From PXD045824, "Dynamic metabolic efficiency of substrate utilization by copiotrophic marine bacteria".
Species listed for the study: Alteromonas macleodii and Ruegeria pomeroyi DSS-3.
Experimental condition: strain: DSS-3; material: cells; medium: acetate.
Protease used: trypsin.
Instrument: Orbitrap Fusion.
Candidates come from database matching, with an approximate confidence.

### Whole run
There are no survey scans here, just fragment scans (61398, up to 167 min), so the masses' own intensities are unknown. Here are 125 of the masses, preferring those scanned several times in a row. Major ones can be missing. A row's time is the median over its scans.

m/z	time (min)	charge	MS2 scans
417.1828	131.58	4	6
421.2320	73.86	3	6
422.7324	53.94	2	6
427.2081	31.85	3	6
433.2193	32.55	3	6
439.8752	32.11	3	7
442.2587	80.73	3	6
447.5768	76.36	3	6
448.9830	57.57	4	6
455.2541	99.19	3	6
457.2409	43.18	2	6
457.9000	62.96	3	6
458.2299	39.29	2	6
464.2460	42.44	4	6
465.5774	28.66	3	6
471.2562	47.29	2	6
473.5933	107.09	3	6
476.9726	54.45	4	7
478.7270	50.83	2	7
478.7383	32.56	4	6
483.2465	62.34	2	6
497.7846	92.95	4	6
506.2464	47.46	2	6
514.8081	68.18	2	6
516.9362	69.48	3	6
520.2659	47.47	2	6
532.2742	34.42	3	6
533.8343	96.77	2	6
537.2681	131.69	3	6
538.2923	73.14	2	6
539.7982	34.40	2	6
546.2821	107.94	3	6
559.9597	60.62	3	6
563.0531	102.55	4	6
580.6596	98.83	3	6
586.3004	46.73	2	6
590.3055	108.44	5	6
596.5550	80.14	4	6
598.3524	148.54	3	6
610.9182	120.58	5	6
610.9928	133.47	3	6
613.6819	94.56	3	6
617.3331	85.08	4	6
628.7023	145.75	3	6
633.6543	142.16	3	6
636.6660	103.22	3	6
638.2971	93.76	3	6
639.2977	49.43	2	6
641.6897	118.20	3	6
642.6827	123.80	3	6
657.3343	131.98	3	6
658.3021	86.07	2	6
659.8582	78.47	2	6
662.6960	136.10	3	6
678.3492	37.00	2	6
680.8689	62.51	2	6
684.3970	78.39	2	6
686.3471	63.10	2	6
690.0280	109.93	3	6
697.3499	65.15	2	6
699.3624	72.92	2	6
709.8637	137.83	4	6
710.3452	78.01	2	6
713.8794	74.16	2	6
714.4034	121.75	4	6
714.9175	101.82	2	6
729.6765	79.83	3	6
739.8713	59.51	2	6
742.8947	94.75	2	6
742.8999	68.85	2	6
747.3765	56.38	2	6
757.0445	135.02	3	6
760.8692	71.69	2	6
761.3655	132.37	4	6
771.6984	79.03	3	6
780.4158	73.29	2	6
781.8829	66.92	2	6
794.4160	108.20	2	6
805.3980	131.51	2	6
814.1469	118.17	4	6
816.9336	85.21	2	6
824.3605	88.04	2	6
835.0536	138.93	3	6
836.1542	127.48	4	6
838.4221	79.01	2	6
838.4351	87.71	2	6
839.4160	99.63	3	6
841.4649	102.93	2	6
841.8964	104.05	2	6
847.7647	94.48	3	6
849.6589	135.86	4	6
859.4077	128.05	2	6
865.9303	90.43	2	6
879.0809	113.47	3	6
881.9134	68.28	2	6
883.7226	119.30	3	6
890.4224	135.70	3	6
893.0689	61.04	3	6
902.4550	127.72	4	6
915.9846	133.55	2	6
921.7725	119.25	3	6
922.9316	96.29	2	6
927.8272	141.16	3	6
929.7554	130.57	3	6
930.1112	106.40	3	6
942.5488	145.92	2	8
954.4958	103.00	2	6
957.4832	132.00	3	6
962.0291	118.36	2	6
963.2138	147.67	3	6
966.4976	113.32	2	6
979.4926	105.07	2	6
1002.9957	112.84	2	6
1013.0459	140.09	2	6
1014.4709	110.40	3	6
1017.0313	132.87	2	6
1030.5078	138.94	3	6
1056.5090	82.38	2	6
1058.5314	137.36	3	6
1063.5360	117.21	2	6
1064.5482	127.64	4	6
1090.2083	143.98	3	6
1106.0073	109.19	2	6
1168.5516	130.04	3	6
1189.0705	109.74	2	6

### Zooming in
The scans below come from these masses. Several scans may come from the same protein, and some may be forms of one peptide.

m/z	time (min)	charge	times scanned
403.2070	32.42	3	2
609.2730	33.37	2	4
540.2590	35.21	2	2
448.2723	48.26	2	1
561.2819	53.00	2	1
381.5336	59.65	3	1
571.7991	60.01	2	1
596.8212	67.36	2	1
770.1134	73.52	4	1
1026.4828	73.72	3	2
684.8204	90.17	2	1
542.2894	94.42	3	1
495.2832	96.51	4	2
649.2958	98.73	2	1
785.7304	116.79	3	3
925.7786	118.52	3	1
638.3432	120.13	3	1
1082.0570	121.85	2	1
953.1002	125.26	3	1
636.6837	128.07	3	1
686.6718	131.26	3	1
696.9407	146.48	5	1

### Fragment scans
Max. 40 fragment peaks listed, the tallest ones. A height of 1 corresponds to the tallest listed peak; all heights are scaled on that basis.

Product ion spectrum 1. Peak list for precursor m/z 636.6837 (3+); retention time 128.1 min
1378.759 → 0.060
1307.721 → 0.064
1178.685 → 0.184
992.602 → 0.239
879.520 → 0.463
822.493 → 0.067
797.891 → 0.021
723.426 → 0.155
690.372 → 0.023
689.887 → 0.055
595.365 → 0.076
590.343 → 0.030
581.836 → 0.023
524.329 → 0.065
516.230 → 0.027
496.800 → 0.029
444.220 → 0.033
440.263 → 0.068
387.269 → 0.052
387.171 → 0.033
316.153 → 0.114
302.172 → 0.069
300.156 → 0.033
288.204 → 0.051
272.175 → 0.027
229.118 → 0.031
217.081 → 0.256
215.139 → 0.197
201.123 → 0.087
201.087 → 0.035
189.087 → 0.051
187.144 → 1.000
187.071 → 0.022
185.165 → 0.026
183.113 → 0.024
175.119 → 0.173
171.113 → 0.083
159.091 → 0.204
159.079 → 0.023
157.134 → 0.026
First choice: TISEVAEWLGVQAHVLR, secure
Source protein: Transcriptional regulator, MerR family (SPO2496, Q5LQJ3)
Fragment ions:
- a2+, 187.144
- y8+, 879.520
- internal SE, 217.081
- y9+, 992.602
- imm W, 159.091
- b2+, 215.139
- y10+, 1178.685
- y1+, 175.119
- y6+, 723.426
- internal SEV, 316.153
- internal IS, 201.123
- internal VA, 171.113
- y5+, 595.365
- b3+, 302.172
- y8++, 440.263
- y7+, 822.493
- y4+, 524.329
- y11+, 1307.721
- y12+, 1378.759
- y12++, 689.887
- y3+, 387.269
- y2+, 288.204
- internal SE-CO, 189.087
- internal AE, 201.087
- internal EVA, 300.156
- internal EV, 229.118
- y9++, 496.800
- internal IS-H2O, 183.113

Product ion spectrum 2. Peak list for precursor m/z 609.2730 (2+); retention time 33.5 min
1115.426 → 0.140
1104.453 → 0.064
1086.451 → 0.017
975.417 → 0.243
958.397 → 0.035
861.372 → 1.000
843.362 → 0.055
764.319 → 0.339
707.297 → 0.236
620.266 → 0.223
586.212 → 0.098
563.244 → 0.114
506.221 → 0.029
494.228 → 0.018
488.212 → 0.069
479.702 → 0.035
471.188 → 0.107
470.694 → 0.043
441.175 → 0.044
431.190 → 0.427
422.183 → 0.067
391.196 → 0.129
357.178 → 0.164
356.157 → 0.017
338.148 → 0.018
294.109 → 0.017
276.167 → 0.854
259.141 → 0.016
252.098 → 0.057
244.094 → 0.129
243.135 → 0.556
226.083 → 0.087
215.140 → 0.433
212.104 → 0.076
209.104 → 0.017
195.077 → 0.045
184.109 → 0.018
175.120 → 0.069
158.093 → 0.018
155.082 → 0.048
First choice: IENPGSGGDDTR, secure
Source protein: CAIB/BAIF family protein (SPO2886, Q5LPG2)
Fragment ions:
- y9+, 861.372
- y2+, 276.167
- b2+, 243.135
- a2+, 215.140
- y9++, 431.190
- y8+, 764.319
- y10+, 975.417
- y7+, 707.297
- y6+, 620.266
- b3+, 357.178
- internal EN, 244.094
- y3+, 391.196
- y5+, 563.244
- internal PGSGGD, 471.188
- internal EN-H2O, 226.083
- internal NP, 212.104
- y1+, 175.120
- y10++, 488.212
- y9-H2O++, 422.183
- y11+, 1104.453
- y9-H2O+, 843.362
- internal PG, 155.082
- y10-NH3++, 479.702
- y10-NH3+, 958.397
- y4+, 506.221
- b5-NH3+, 494.228
- internal NP-CO, 184.109
- y1-NH3+, 158.093
- internal NPGS, 356.157
- y11-H2O+, 1086.451
- y2-NH3+, 259.141

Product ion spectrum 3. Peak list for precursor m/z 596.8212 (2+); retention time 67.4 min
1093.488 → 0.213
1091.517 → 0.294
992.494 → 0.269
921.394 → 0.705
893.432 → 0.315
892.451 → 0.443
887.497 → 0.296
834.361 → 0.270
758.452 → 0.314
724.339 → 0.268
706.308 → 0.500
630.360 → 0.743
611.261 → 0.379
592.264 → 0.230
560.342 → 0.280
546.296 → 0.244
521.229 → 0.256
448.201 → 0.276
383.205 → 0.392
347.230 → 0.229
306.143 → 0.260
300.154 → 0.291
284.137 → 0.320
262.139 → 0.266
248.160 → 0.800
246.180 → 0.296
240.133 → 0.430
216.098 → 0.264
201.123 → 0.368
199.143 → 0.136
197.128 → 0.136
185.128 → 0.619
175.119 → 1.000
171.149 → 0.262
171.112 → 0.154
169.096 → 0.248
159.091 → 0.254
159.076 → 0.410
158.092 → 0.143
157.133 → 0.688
First choice: TGFEKPWVTK, secure
Source protein: Uncharacterized protein (SPO0647, Q5LVQ3)
Fragment ions:
- y2+, 248.160
- y5+, 630.360
- b2+, 159.076
- internal PWV, 383.205
- y6+, 758.452
- y7+, 887.497
- b3+, 306.143
- imm W, 159.091
- y9++, 546.296
- y3+, 347.230

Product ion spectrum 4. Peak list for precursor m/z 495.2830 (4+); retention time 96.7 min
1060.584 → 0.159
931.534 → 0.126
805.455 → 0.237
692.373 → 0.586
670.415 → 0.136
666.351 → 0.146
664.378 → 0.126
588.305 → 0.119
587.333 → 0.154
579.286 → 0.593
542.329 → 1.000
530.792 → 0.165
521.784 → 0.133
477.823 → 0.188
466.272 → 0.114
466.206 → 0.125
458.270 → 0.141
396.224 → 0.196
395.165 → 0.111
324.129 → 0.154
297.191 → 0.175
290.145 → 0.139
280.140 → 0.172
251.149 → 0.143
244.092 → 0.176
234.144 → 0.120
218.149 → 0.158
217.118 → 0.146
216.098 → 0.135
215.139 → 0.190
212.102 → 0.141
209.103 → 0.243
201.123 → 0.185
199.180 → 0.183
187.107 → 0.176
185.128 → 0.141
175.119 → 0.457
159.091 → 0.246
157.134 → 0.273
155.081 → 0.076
First choice: LAAHADILIENFKPGGLAK, secure
Source protein: CAIB/BAIF family protein (SPO2886, Q5LPG2)
Fragment ions:
- y6+, 542.329
- b6+, 579.286
- b7+, 692.373
- a2+, 157.134
- internal AH, 209.103
- b8+, 805.455
- internal PGGLA, 396.224
- y2-NH3+, 201.123
- internal EN, 244.092
- internal AAH, 280.140
- y10++, 530.792
- y10+, 1060.584
- y2+, 218.149
- internal HAD, 324.129
- y11++, 587.333
- internal PGG, 212.102
- b2+, 185.128
- b6++, 290.145
- y7+, 670.415
- internal EN-CO, 216.098
- y10-H2O++, 521.784
- a7+, 664.378
- y9+, 931.534
- y9++, 466.272
- internal AHAD, 395.165
- internal PG, 155.081

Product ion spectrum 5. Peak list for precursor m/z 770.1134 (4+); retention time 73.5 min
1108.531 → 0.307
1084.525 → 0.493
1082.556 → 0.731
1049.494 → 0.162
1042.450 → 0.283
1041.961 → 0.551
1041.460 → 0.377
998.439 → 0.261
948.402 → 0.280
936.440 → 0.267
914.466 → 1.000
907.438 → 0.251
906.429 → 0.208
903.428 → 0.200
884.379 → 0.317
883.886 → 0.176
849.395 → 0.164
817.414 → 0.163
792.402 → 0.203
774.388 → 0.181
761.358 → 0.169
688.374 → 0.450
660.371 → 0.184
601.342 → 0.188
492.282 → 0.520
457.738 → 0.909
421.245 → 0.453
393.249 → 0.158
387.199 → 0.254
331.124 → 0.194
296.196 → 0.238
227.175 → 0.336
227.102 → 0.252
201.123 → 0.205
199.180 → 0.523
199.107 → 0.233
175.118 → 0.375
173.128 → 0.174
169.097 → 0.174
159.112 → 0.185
First choice: EQGVAHVAEQSQDLEDSATPAPESGGNVVR, probable
Source protein: Transcriptional regulator, MerR family (SPO2496, Q5LQJ3)
Fragment ions:
- y9+, 914.466
- y9++, 457.738
- y11+, 1082.556
- y7+, 688.374
- y1+, 175.118
- b19++, 998.439
- y18++, 907.438
- b8+, 792.402
- b9-H2O+, 903.428
- internal SQD, 331.124
- y6+, 601.342
- b8-H2O+, 774.388
- y8+, 817.414
- b10+, 1049.494

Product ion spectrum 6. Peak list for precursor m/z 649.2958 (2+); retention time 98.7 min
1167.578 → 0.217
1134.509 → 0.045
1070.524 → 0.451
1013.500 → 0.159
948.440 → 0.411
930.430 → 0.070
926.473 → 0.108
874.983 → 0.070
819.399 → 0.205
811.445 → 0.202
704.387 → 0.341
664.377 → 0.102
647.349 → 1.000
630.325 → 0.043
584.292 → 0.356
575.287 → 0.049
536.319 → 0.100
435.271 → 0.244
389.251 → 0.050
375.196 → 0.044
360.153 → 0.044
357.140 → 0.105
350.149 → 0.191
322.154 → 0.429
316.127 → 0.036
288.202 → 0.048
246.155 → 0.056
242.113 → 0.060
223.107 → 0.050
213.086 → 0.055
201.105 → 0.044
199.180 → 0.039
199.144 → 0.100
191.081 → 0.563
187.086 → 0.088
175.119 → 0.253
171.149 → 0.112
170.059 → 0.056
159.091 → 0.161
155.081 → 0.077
First choice: YWEGDPDFLR, secure
Source protein: Glutathione S-transferase family protein (SPO3764, Q5LLZ9)
Fragment ions:
- y5+, 647.349
- a2+, 322.154
- y8+, 948.440
- y1+, 175.119
- y3+, 435.271
- y7+, 819.399
- b2+, 350.149
- imm W, 159.091
- y8-H2O+, 930.430
- internal DP, 213.086
- y2+, 288.202
- y9+, 1134.509
- internal PDF, 360.153
- y5-NH3+, 630.325
- internal WE, 316.127
Likely also present: MPGSDFQFTIR (2+, m/z 649.82): y3+ 389.251, y4+ 536.319, y5+ 664.377, y6+ 811.445, y7+ 926.473, y8+ 1013.500, y9+ 1070.524, y10+ 1167.578

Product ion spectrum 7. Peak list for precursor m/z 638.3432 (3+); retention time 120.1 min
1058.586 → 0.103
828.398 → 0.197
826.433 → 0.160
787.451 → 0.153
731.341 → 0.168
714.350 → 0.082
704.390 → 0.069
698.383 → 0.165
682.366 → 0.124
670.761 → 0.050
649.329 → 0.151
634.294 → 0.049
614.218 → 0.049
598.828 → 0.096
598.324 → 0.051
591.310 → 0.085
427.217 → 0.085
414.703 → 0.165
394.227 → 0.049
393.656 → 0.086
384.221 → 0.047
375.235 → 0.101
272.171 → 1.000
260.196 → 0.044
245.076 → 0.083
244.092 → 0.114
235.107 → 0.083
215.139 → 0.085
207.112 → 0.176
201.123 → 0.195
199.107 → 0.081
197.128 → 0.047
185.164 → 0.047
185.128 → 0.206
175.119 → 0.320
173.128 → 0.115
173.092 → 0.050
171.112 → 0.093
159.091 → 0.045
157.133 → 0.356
First choice: unidentified

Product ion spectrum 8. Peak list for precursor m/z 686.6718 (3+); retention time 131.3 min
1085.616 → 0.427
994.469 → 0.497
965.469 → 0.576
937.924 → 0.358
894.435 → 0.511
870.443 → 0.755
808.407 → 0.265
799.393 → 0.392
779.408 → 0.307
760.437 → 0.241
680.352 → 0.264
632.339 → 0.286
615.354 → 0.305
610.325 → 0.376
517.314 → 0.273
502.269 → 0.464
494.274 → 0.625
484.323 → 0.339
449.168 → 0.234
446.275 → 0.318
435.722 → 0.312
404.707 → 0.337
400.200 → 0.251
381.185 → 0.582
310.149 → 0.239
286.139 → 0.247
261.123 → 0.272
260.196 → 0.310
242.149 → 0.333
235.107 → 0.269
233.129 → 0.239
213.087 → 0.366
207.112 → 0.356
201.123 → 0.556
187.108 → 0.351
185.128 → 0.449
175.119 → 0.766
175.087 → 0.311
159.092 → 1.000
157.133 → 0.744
First choice: ATHALWQADVADFDAWLK, secure
Source protein: ABM domain-containing protein (SPO0342, Q5LXC9)
Fragment ions:
- imm W, 159.092
- b5+, 494.274
- b4+, 381.185
- y8+, 965.469
- y7+, 894.435
- b9+, 994.469
- b7++, 404.707
- y3+, 446.275
- y2+, 260.196
- y6+, 779.408
- y5+, 632.339
- y4+, 517.314
- b7+, 808.407
- b6+, 680.352
- internal ADV, 286.139
- b3+, 310.149
- internal ADFD, 449.168

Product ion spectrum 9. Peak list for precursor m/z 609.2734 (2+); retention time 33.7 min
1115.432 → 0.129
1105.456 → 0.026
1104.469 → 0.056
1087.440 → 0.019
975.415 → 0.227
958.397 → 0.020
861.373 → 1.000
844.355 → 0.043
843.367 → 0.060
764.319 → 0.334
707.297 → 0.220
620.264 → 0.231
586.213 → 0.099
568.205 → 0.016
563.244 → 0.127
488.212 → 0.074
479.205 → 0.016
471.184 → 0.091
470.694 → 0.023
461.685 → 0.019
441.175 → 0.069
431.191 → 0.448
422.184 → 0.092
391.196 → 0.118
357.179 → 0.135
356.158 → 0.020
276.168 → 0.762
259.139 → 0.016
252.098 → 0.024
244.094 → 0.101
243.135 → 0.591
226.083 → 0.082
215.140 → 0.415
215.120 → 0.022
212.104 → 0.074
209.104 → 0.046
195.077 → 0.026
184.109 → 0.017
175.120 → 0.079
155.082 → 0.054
Same precursor as scan 2 and at about the same time. Recurring here: scan 2's y6+, y7+, y8+, y9+, y9++, y10+, y10++ and y11+.
First choice: IENPGSGGDDTR, secure
Source protein: CAIB/BAIF family protein (SPO2886, Q5LPG2)
Fragment ions:
- y9+, 861.373
- y2+, 276.168
- b2+, 243.135
- y9++, 431.191
- a2+, 215.140
- y8+, 764.319
- y6+, 620.264
- y10+, 975.415
- y7+, 707.297
- b3+, 357.179
- y5+, 563.244
- y3+, 391.196
- internal EN, 244.094
- y9-H2O++, 422.184
- internal PGSGGD, 471.184
- internal EN-H2O, 226.083
- y1+, 175.120
- y10++, 488.212
- internal NP, 212.104
- y9-H2O+, 843.367
- y11+, 1104.469
- internal PG, 155.082
- y9-NH3+, 844.355
- y10-NH3+, 958.397
- internal NPGS, 356.158
- y11-NH3+, 1087.440
- internal NP-CO, 184.109
- y10-H2O++, 479.205
- y2-NH3+, 259.139

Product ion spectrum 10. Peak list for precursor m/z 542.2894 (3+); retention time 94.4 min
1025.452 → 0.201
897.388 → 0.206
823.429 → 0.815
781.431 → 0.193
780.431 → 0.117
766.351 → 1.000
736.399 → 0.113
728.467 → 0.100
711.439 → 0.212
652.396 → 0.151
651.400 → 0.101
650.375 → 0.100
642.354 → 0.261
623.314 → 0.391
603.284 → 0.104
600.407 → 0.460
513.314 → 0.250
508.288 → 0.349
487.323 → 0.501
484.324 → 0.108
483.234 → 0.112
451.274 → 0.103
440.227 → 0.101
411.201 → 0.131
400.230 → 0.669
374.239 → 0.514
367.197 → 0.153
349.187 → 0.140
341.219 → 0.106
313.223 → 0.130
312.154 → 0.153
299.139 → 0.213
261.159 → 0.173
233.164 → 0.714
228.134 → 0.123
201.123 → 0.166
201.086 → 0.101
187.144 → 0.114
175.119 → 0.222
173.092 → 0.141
First choice: YYRPADMQLLGGIK, probable
Source protein: Transcriptional regulator, MerR family (SPO2496, Q5LQJ3)
Fragment ions:
- b6+, 766.351
- y4+, 374.239
- y5+, 487.323
- y6+, 600.407
- a2+, 299.139
- y7-NH3+, 711.439
- b7+, 897.388
- b8+, 1025.452
- internal LGG, 228.134
- b3+, 483.234
- internal LLGG, 341.219
- internal RPAD, 440.227
- y7+, 728.467

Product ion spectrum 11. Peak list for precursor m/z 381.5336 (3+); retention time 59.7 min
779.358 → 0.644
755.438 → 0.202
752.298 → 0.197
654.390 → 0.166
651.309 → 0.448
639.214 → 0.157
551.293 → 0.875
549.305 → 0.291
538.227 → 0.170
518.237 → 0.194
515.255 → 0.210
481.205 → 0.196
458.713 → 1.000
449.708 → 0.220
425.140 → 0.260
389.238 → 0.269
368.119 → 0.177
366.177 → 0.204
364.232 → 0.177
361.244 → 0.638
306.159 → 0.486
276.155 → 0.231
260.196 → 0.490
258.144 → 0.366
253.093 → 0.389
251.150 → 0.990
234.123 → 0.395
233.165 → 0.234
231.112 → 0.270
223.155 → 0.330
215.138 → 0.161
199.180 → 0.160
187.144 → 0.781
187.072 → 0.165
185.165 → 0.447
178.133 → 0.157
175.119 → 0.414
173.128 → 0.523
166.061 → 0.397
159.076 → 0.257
First choice: LLHDDGMTIK, secure
Source protein: Transcriptional regulator, MerR family (SPO2496, Q5LQJ3)
Fragment ions:
- y8++, 458.713
- y7+, 779.358
- y3+, 361.244
- y2+, 260.196
- b6+, 651.309
- y5+, 549.305
- internal HDDG, 425.140
- y8-H2O++, 449.708
- y9++, 515.255
- internal LHD, 366.177
- internal LHDD, 481.205
- internal HDD, 368.119
- b3+, 364.232
- a2+, 199.180

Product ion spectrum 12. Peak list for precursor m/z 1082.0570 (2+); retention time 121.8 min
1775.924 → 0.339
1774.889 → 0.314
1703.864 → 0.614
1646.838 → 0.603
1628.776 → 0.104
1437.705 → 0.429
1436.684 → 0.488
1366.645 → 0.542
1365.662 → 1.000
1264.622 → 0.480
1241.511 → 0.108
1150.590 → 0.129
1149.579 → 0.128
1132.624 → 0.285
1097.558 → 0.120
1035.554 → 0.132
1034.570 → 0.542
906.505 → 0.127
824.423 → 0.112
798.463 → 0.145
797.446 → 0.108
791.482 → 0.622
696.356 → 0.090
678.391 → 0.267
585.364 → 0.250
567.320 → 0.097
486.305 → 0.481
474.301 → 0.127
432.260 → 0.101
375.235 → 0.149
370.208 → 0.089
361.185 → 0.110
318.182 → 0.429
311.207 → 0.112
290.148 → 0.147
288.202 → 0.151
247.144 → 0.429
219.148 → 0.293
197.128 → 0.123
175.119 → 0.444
First choice: VFAAAGPLATDDGADLGFVSLR, secure
Source protein: Protein EcsC (SPO3054, Q5LNZ8)
Fragment ions:
- y13+, 1365.662
- y7+, 791.482
- y17+, 1703.864
- y16+, 1646.838
- y10+, 1034.570
- y14+, 1436.684
- y12+, 1264.622
- y1+, 175.119
- b3+, 318.182
- b2+, 247.144
- y18+, 1774.889
- a2+, 219.148
- y6+, 678.391
- y2+, 288.202
- y3+, 375.235
- internal FAA, 290.148
- b9+, 798.463
- y11+ 13C, 1150.590
- y11+, 1149.579
- y4+, 474.301
- y8+, 906.505
- internal FAAA, 361.185

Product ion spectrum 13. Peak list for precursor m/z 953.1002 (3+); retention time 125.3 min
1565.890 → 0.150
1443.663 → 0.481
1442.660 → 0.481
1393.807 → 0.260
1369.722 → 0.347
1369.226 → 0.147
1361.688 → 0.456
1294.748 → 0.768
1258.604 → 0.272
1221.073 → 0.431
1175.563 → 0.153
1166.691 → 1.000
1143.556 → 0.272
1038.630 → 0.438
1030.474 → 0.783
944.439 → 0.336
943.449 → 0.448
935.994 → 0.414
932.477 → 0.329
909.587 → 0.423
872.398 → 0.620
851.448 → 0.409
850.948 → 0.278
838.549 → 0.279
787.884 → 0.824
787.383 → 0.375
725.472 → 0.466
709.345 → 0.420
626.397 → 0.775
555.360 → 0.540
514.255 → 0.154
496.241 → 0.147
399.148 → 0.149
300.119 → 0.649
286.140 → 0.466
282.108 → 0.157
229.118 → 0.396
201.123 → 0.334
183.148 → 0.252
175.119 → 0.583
First choice: QWGPPYVTDAEGNPSDLSAYFMAANR, probable
Source protein: CAIB/BAIF family protein (SPO2886, Q5LPG2)
Fragment ions:
- y9+, 1030.474
- internal PSD, 300.119
- y7+, 872.398
- y1+, 175.119
- y13+, 1442.660
- y13+ 13C, 1443.663
- y8+, 943.449
- y6+, 709.345
- y10+, 1143.556
- y11+, 1258.604
- internal PSD-H2O, 282.108
Likely also present: EVLGDVQGAEALVAPLVAR (2+, m/z 954.03): b2+ 229.118, y5+ 555.360, y6+ 626.397, y8+ 838.549, y9+ 909.587, y10+ 1038.630, y12+ 1166.691, y13+ 1294.748, y14+ 1393.807

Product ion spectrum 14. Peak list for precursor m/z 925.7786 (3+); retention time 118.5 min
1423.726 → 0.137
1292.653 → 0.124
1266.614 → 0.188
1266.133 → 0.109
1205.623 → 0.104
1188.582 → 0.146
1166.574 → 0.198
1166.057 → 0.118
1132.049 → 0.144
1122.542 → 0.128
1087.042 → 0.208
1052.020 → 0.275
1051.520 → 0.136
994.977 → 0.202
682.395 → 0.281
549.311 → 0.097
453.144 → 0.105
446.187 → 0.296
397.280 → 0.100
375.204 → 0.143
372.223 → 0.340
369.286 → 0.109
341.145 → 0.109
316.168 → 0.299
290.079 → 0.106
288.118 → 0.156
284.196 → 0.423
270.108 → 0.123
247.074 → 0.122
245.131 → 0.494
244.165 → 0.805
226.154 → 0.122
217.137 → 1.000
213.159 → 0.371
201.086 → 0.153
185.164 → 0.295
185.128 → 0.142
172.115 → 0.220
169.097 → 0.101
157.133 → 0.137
First choice: MLAESAAIC[Carbamidomethyl]EYIEETRPEPPLMPK, probable
Source protein: Glutathione S-transferase family protein (SPO3764, Q5LLZ9)
Fragment ions:
- a2+, 217.137
- y2+, 244.165
- b2+, 245.131
- b3+, 316.168
- y6+, 682.395
- y17++ 13C, 1052.020
- y18++, 1087.042
- y16++, 994.977
- internal AES, 288.118
- internal AE, 201.086
- y3+, 375.204
- internal LA, 185.128
- y12+, 1423.726
- internal LA-CO, 157.133
- y17++, 1051.520
- y19++, 1122.542
- internal AES-H2O, 270.108
- y2-H2O+, 226.154
- internal C[Carbamidomethyl]E, 290.079
- internal C[Carbamidomethyl]EY, 453.144
Likely also present: VLAILGDMVTTDHISPAGSFATTTPAGK (3+, m/z 924.48): b2+ 213.159, b3+ 284.196, y4+ 372.223, b4+ 397.280, y13+ 1205.623, y14+ 1292.653

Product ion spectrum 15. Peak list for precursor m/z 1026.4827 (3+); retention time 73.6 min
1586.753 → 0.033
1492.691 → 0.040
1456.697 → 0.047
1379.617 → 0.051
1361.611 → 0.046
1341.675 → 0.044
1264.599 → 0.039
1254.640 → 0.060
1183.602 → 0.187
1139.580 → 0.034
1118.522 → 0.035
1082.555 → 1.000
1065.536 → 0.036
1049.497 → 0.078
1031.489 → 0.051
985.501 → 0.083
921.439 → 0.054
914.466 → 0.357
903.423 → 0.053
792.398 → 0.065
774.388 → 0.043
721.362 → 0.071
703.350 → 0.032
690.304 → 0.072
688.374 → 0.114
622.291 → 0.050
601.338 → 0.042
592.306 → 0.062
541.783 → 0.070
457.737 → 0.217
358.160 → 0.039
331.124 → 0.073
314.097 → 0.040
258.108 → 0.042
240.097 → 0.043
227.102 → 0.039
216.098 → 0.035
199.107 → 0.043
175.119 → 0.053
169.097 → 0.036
Same neutral mass as scan 5, at another charge and at about the same time. Shared peaks include scan 5's b8+, b10+, y1+, y6+, y7+, y9+, y9++ and y11+.
First choice: EQGVAHVAEQSQDLEDSATPAPESGGNVVR, secure
Source protein: Transcriptional regulator, MerR family (SPO2496, Q5LQJ3)
Fragment ions:
- y11+, 1082.555
- y9+, 914.466
- y9++, 457.737
- y12+, 1183.602
- y7+, 688.374
- y10+, 985.501
- b10+, 1049.497
- internal SQD, 331.124
- b13++, 690.304
- b7+, 721.362
- y11++, 541.783
- b8+, 792.398
- y12++, 592.306
- y13+, 1254.640
- b9+, 921.439
- y1+, 175.119
- b9-H2O+, 903.423
- b13+, 1379.617
- b10-H2O+, 1031.489
- b6+, 622.291
- y15+, 1456.697
- b13-H2O+, 1361.611
- y14+, 1341.675
- internal TP, 199.107
- b2-H2O+, 240.097
- b8-H2O+, 774.388
- y6+, 601.338
- b2+, 258.108
- b14+, 1492.691
- b12+, 1264.599
- internal DLE, 358.160
- internal PE, 227.102
- y11-NH3+, 1065.536
- internal PA, 169.097
- b11-H2O+, 1118.522
- internal QS, 216.098
- b7-H2O+, 703.350

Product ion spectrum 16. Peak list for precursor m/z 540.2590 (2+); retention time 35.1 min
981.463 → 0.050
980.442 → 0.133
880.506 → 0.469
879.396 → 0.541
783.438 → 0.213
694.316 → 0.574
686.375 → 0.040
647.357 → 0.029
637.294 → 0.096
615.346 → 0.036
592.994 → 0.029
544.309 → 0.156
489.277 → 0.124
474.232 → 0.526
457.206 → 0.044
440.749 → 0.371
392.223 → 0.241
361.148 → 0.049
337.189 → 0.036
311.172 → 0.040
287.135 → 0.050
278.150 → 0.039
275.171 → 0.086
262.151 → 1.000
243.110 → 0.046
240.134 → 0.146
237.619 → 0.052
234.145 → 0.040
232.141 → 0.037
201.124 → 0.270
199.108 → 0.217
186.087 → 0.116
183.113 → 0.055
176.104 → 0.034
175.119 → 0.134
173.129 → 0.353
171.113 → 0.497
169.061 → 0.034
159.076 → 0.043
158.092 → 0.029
First choice: VTGQGYPDSR, secure
Source protein: Glutathione S-transferase family protein (SPO3764, Q5LLZ9)
Fragment ions:
- y2+, 262.151
- y6+, 694.316
- y8+, 879.396
- y4+, 474.232
- a2+, 173.129
- b2+, 201.124
- b3-H2O+, 240.134
- y1+, 175.119
- y9+, 980.442
- internal GQ, 186.087
- y5+, 637.294
- b2-H2O+, 183.113
- internal TGQ, 287.135
- internal GQG, 243.110
- y4-NH3+, 457.206
- internal TG, 159.076
- y1-NH3+, 158.092

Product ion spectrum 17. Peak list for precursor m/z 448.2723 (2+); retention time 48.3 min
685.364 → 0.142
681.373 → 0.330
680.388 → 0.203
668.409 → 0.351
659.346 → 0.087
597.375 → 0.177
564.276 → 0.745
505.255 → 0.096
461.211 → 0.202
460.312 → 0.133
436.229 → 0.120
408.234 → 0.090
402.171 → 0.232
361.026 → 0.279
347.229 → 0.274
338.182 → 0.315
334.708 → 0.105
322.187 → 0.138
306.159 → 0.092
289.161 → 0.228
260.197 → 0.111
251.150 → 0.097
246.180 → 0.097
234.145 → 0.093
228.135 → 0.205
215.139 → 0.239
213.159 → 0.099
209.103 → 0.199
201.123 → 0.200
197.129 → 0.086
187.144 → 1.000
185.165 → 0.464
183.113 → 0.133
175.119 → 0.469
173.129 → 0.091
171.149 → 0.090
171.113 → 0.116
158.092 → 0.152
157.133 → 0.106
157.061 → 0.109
First choice: GGIAHITVK, secure
Source protein: ABM domain-containing protein (SPO0342, Q5LXC9)
Fragment ions:
- y6+, 668.409
- y3+, 347.229
- b3+, 228.135
- y5+, 597.375
- y4+, 460.312
- b5+, 436.229
- y6++, 334.708
- y2+, 246.180
- a5+, 408.234

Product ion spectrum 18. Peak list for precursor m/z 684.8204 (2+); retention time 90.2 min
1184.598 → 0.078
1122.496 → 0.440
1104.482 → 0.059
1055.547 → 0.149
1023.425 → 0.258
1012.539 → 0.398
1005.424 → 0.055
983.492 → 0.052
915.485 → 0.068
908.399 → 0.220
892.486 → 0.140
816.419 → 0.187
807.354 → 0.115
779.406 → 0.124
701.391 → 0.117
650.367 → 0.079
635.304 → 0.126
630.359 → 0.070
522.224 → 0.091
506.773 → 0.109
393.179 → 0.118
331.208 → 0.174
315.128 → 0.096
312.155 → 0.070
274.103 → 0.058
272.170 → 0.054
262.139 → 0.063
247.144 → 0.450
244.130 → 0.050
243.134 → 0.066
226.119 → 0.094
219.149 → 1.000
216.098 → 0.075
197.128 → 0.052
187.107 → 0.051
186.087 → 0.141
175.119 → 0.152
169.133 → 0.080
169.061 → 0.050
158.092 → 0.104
First choice: FVVDTGDLEMDK, secure
Source protein: Uncharacterized protein (SPO0647, Q5LVQ3)
Fragment ions:
- a2+, 219.149
- b2+, 247.144
- y10+, 1122.496
- y9+, 1023.425
- y8+, 908.399
- y5+, 635.304
- y3+, 393.179
- y7+, 807.354
- y4+, 522.224
- internal LE, 243.134
- y2+, 262.139
- y10-H2O+, 1104.482
- internal DTG, 274.103
- y9-H2O+, 1005.424
- y2-H2O+, 244.130

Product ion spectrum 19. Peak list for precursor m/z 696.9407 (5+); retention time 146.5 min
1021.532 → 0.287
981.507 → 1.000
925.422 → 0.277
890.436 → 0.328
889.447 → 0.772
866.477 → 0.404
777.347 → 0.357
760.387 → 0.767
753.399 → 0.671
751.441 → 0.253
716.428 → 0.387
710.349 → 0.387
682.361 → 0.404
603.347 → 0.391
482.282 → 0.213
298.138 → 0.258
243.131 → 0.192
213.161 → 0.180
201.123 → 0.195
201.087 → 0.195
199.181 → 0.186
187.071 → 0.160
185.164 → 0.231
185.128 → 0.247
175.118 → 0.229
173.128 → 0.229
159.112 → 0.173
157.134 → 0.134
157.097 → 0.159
First choice: unidentified

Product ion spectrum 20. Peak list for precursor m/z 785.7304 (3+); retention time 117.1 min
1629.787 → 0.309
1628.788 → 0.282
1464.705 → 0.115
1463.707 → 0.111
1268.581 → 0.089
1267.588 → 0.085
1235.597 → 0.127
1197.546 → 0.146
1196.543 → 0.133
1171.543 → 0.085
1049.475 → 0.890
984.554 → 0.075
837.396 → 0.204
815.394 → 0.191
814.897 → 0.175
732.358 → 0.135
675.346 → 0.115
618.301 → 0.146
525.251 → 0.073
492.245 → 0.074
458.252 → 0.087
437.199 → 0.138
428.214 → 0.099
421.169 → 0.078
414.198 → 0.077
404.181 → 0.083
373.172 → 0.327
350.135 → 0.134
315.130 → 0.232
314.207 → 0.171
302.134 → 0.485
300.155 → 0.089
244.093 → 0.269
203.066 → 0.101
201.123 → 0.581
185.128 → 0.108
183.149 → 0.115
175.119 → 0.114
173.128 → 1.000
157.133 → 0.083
First choice: SILADQVPGFRPPPHYADLDF, uncertain
Source protein: Glutathione S-transferase family protein (SPO3764, Q5LLZ9), if the peptide is right
Fragment ions:
- a2+, 173.128
- b2+, 201.123
- y14+ 13C, 1629.787
- y14+, 1628.788
- internal ADQ, 315.130
- y14++ 13C, 815.394
- y14++, 814.897
- b3+, 314.207
- internal YAD, 350.135
- internal LADQ, 428.214
- internal LAD, 300.155
- internal PGFR, 458.252
- y10+, 1171.543
- internal ADQV, 414.198

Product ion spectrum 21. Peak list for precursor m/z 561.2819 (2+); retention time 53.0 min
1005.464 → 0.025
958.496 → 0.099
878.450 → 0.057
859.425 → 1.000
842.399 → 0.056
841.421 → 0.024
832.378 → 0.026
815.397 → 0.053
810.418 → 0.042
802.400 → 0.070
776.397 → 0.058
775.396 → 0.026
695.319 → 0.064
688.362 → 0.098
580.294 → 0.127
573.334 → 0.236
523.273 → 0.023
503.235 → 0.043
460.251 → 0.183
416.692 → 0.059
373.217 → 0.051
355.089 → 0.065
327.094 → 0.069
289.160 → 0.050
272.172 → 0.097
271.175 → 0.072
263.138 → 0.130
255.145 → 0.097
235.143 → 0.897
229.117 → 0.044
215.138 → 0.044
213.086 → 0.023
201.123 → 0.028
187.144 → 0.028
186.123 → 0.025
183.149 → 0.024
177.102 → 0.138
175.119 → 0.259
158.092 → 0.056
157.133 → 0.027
First choice: YVGNDLSTPR, secure
Source protein: DUF2237 domain-containing protein (SPO0809, Q5LV93)
Fragment ions:
- y8+, 859.425
- a2+, 235.143
- y1+, 175.119
- y5+, 573.334
- y4+, 460.251
- b2+, 263.138
- y9+, 958.496
- y6+, 688.362
- y2-NH3+, 255.145
- y2+, 272.172
- y7+, 802.400
- y8-NH3+, 842.399
- y1-NH3+, 158.092
- y3+, 373.217
- internal DL, 229.117
- internal LS, 201.123
- b8-H2O+, 832.378
- y8-H2O+, 841.421

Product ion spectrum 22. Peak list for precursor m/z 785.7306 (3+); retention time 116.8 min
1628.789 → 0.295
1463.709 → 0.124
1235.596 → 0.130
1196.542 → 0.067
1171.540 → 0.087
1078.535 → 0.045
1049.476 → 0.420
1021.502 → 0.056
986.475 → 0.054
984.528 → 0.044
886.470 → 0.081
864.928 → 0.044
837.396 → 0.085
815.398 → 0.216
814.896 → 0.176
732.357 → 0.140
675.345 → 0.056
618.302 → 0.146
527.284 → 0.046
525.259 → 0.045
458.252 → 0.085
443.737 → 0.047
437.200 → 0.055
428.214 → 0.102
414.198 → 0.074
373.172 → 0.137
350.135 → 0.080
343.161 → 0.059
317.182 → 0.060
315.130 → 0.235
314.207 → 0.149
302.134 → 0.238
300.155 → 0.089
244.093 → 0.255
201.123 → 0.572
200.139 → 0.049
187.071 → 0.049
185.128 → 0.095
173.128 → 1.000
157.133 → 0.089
First choice: SILADQVPGFRPPPHYADLDF, uncertain
Source protein: Glutathione S-transferase family protein (SPO3764, Q5LLZ9), if the peptide is right
Fragment ions:
- a2+, 173.128
- b2+, 201.123
- y14+, 1628.789
- internal ADQ, 315.130
- y14++ 13C, 815.398
- y14++, 814.896
- b3+, 314.207
- internal LADQ, 428.214
- internal LAD, 300.155
- y10+, 1171.540
- internal PGFR, 458.252
- internal YAD, 350.135
- internal ADQV, 414.198
- internal DQV, 343.161

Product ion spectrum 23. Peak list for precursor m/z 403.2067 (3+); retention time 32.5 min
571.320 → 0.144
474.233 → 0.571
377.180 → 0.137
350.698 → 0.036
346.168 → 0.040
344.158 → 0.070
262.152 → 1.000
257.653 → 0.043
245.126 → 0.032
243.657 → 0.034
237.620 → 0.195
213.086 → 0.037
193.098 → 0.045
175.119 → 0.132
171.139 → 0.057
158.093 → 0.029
Against scan 16, the neutral mass is about 128.09 Da heavier. Shared peaks include that scan's y1+, y2+ and y4+.
First choice: KVTGQGYPDSR, secure
Source protein: Glutathione S-transferase family protein (SPO3764, Q5LLZ9)
Fragment ions:
- y2+, 262.152
- y4+, 474.233
- y4++, 237.620
- b6+, 571.320
- y3+, 377.180
- y1+, 175.119
- internal TGQG, 344.158
- b5++, 257.653
- internal PD, 213.086
- y2-NH3+, 245.126
- y1-NH3+, 158.093

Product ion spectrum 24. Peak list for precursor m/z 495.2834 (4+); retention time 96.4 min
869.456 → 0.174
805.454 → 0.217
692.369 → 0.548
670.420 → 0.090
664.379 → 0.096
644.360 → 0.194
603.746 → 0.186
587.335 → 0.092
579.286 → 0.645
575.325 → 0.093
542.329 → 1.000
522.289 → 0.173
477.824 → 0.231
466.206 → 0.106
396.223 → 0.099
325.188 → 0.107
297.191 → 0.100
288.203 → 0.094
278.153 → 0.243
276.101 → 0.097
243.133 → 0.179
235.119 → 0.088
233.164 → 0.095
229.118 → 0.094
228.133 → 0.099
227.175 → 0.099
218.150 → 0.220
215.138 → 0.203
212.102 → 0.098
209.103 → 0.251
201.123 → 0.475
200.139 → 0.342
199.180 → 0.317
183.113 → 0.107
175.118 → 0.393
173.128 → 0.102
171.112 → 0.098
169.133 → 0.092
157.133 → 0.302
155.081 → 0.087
The same precursor as scan 4 and at about the same time. The peaks in common include scan 4's b6+, b7+, b8+, y2+, y6+, y7+ and y11++.
First choice: LAAHADILIENFKPGGLAK, probable
Source protein: CAIB/BAIF family protein (SPO2886, Q5LPG2)
Fragment ions:
- y6+, 542.329
- b6+, 579.286
- b7+, 692.369
- y2-NH3+, 201.123
- y2-H2O+, 200.139
- internal IL-CO, 199.180
- a2+, 157.133
- internal AH, 209.103
- y2+, 218.150
- b8+, 805.454
- internal IE-CO, 215.138
- internal IE, 243.133
- internal PGGL, 325.188
- internal IL, 227.175
- internal GGL, 228.133
- internal PGGLA, 396.223
- internal GL, 171.112
- internal PGG, 212.102
- a7+, 664.379
- internal DI, 229.118
- y11++, 587.335
- y7+, 670.420
- internal PG, 155.081

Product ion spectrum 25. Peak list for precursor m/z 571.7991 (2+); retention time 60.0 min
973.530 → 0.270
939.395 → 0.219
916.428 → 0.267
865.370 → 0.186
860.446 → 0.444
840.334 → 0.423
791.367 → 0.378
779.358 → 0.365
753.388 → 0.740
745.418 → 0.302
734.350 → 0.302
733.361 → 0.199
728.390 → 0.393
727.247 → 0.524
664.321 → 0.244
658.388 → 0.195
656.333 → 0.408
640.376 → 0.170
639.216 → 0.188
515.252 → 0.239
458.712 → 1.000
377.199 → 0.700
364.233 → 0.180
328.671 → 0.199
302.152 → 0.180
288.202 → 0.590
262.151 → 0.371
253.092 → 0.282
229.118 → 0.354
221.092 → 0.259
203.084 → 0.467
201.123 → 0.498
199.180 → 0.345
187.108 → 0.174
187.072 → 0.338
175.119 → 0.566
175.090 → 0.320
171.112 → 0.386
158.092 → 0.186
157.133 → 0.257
The same neutral mass as scan 11, at another charge and at about the same time. Recurring here: scan 11's b3+, y7+, y8++ and y9++.
First choice: LLHDDGMTIK, probable
Source protein: Transcriptional regulator, MerR family (SPO2496, Q5LQJ3)
Fragment ions:
- y8++, 458.712
- y7+, 779.358
- a2+, 199.180
- y8+, 916.428
- y6+, 664.321
- y9++, 515.252
- b3+, 364.233
Likely also present: VAIDSGAAIQAK (2+, m/z 572.32): b2+ 171.112, y7+ 658.388, y8+ 745.418, y9+ 860.446, y10+ 973.530

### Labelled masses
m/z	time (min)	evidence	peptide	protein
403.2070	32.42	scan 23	KVTGQGYPDSR	Glutathione S-transferase family protein (Q5LLZ9)
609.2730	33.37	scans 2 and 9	IENPGSGGDDTR	CAIB/BAIF family protein (Q5LPG2)
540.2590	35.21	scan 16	VTGQGYPDSR	Glutathione S-transferase family protein (Q5LLZ9)
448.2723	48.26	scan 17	GGIAHITVK	ABM domain-containing protein (Q5LXC9)
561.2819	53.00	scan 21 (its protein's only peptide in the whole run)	YVGNDLSTPR	DUF2237 domain-containing protein (Q5LV93) (rests on one peptide)
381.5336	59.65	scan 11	LLHDDGMTIK	Transcriptional regulator, MerR family (Q5LQJ3)
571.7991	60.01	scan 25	LLHDDGMTIK	Transcriptional regulator, MerR family (Q5LQJ3)
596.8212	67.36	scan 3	TGFEKPWVTK	Uncharacterized protein (Q5LVQ3)
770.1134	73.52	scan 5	EQGVAHVAEQSQDLEDSATPAPESGGNVVR	Transcriptional regulator, MerR family (Q5LQJ3)
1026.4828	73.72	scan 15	EQGVAHVAEQSQDLEDSATPAPESGGNVVR	Transcriptional regulator, MerR family (Q5LQJ3)
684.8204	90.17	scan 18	FVVDTGDLEMDK	Uncharacterized protein (Q5LVQ3)
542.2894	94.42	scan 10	YYRPADMQLLGGIK	Transcriptional regulator, MerR family (Q5LQJ3)
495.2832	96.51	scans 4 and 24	LAAHADILIENFKPGGLAK	CAIB/BAIF family protein (Q5LPG2)
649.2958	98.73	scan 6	YWEGDPDFLR	Glutathione S-transferase family protein (Q5LLZ9)
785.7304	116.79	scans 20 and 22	SILADQVPGFRPPPHYADLDF (uncertain)	Glutathione S-transferase family protein (Q5LLZ9), if the peptide is right
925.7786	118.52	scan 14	MLAESAAIC[Carbamidomethyl]EYIEETRPEPPLMPK	Glutathione S-transferase family protein (Q5LLZ9)
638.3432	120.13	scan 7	no label	-
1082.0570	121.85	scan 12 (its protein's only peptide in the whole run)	VFAAAGPLATDDGADLGFVSLR	Protein EcsC (Q5LNZ8) (rests on one peptide)
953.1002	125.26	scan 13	QWGPPYVTDAEGNPSDLSAYFMAANR	CAIB/BAIF family protein (Q5LPG2)
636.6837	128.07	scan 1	TISEVAEWLGVQAHVLR	Transcriptional regulator, MerR family (Q5LQJ3)
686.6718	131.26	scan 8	ATHALWQADVADFDAWLK	ABM domain-containing protein (Q5LXC9)
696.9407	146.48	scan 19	no label	-

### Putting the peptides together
- Scans 1, 5, 10, 11, 15 and 25: 4 peptides of Transcriptional regulator, MerR family (SPO2496, Q5LQJ3). These scans cover residues 10-26, 46-59, 61-70 and 78-107 of its 243 residues.
- Scans 2, 4, 9, 13 and 24: 3 peptides of CAIB/BAIF family protein (SPO2886, Q5LPG2). These scans cover residues 42-79 and 100-118 of its 397 residues.
- Scans 3 and 18: 2 peptides of Uncharacterized protein (SPO0647, Q5LVQ3). These scans cover residues 28-39 and 60-69 of its 101 residues.
- Scans 6, 14, 16 and 23: 4 peptides of Glutathione S-transferase family protein (SPO3764, Q5LLZ9). These scans cover residues 34-43, 59-82 and 117-127 of its 221 residues. Scans 20 and 22 may belong here too.
- Scans 8 and 17: 2 peptides of ABM domain-containing protein (SPO0342, Q5LXC9). These scans cover residues 2-19 and 76-84 of its 89 residues.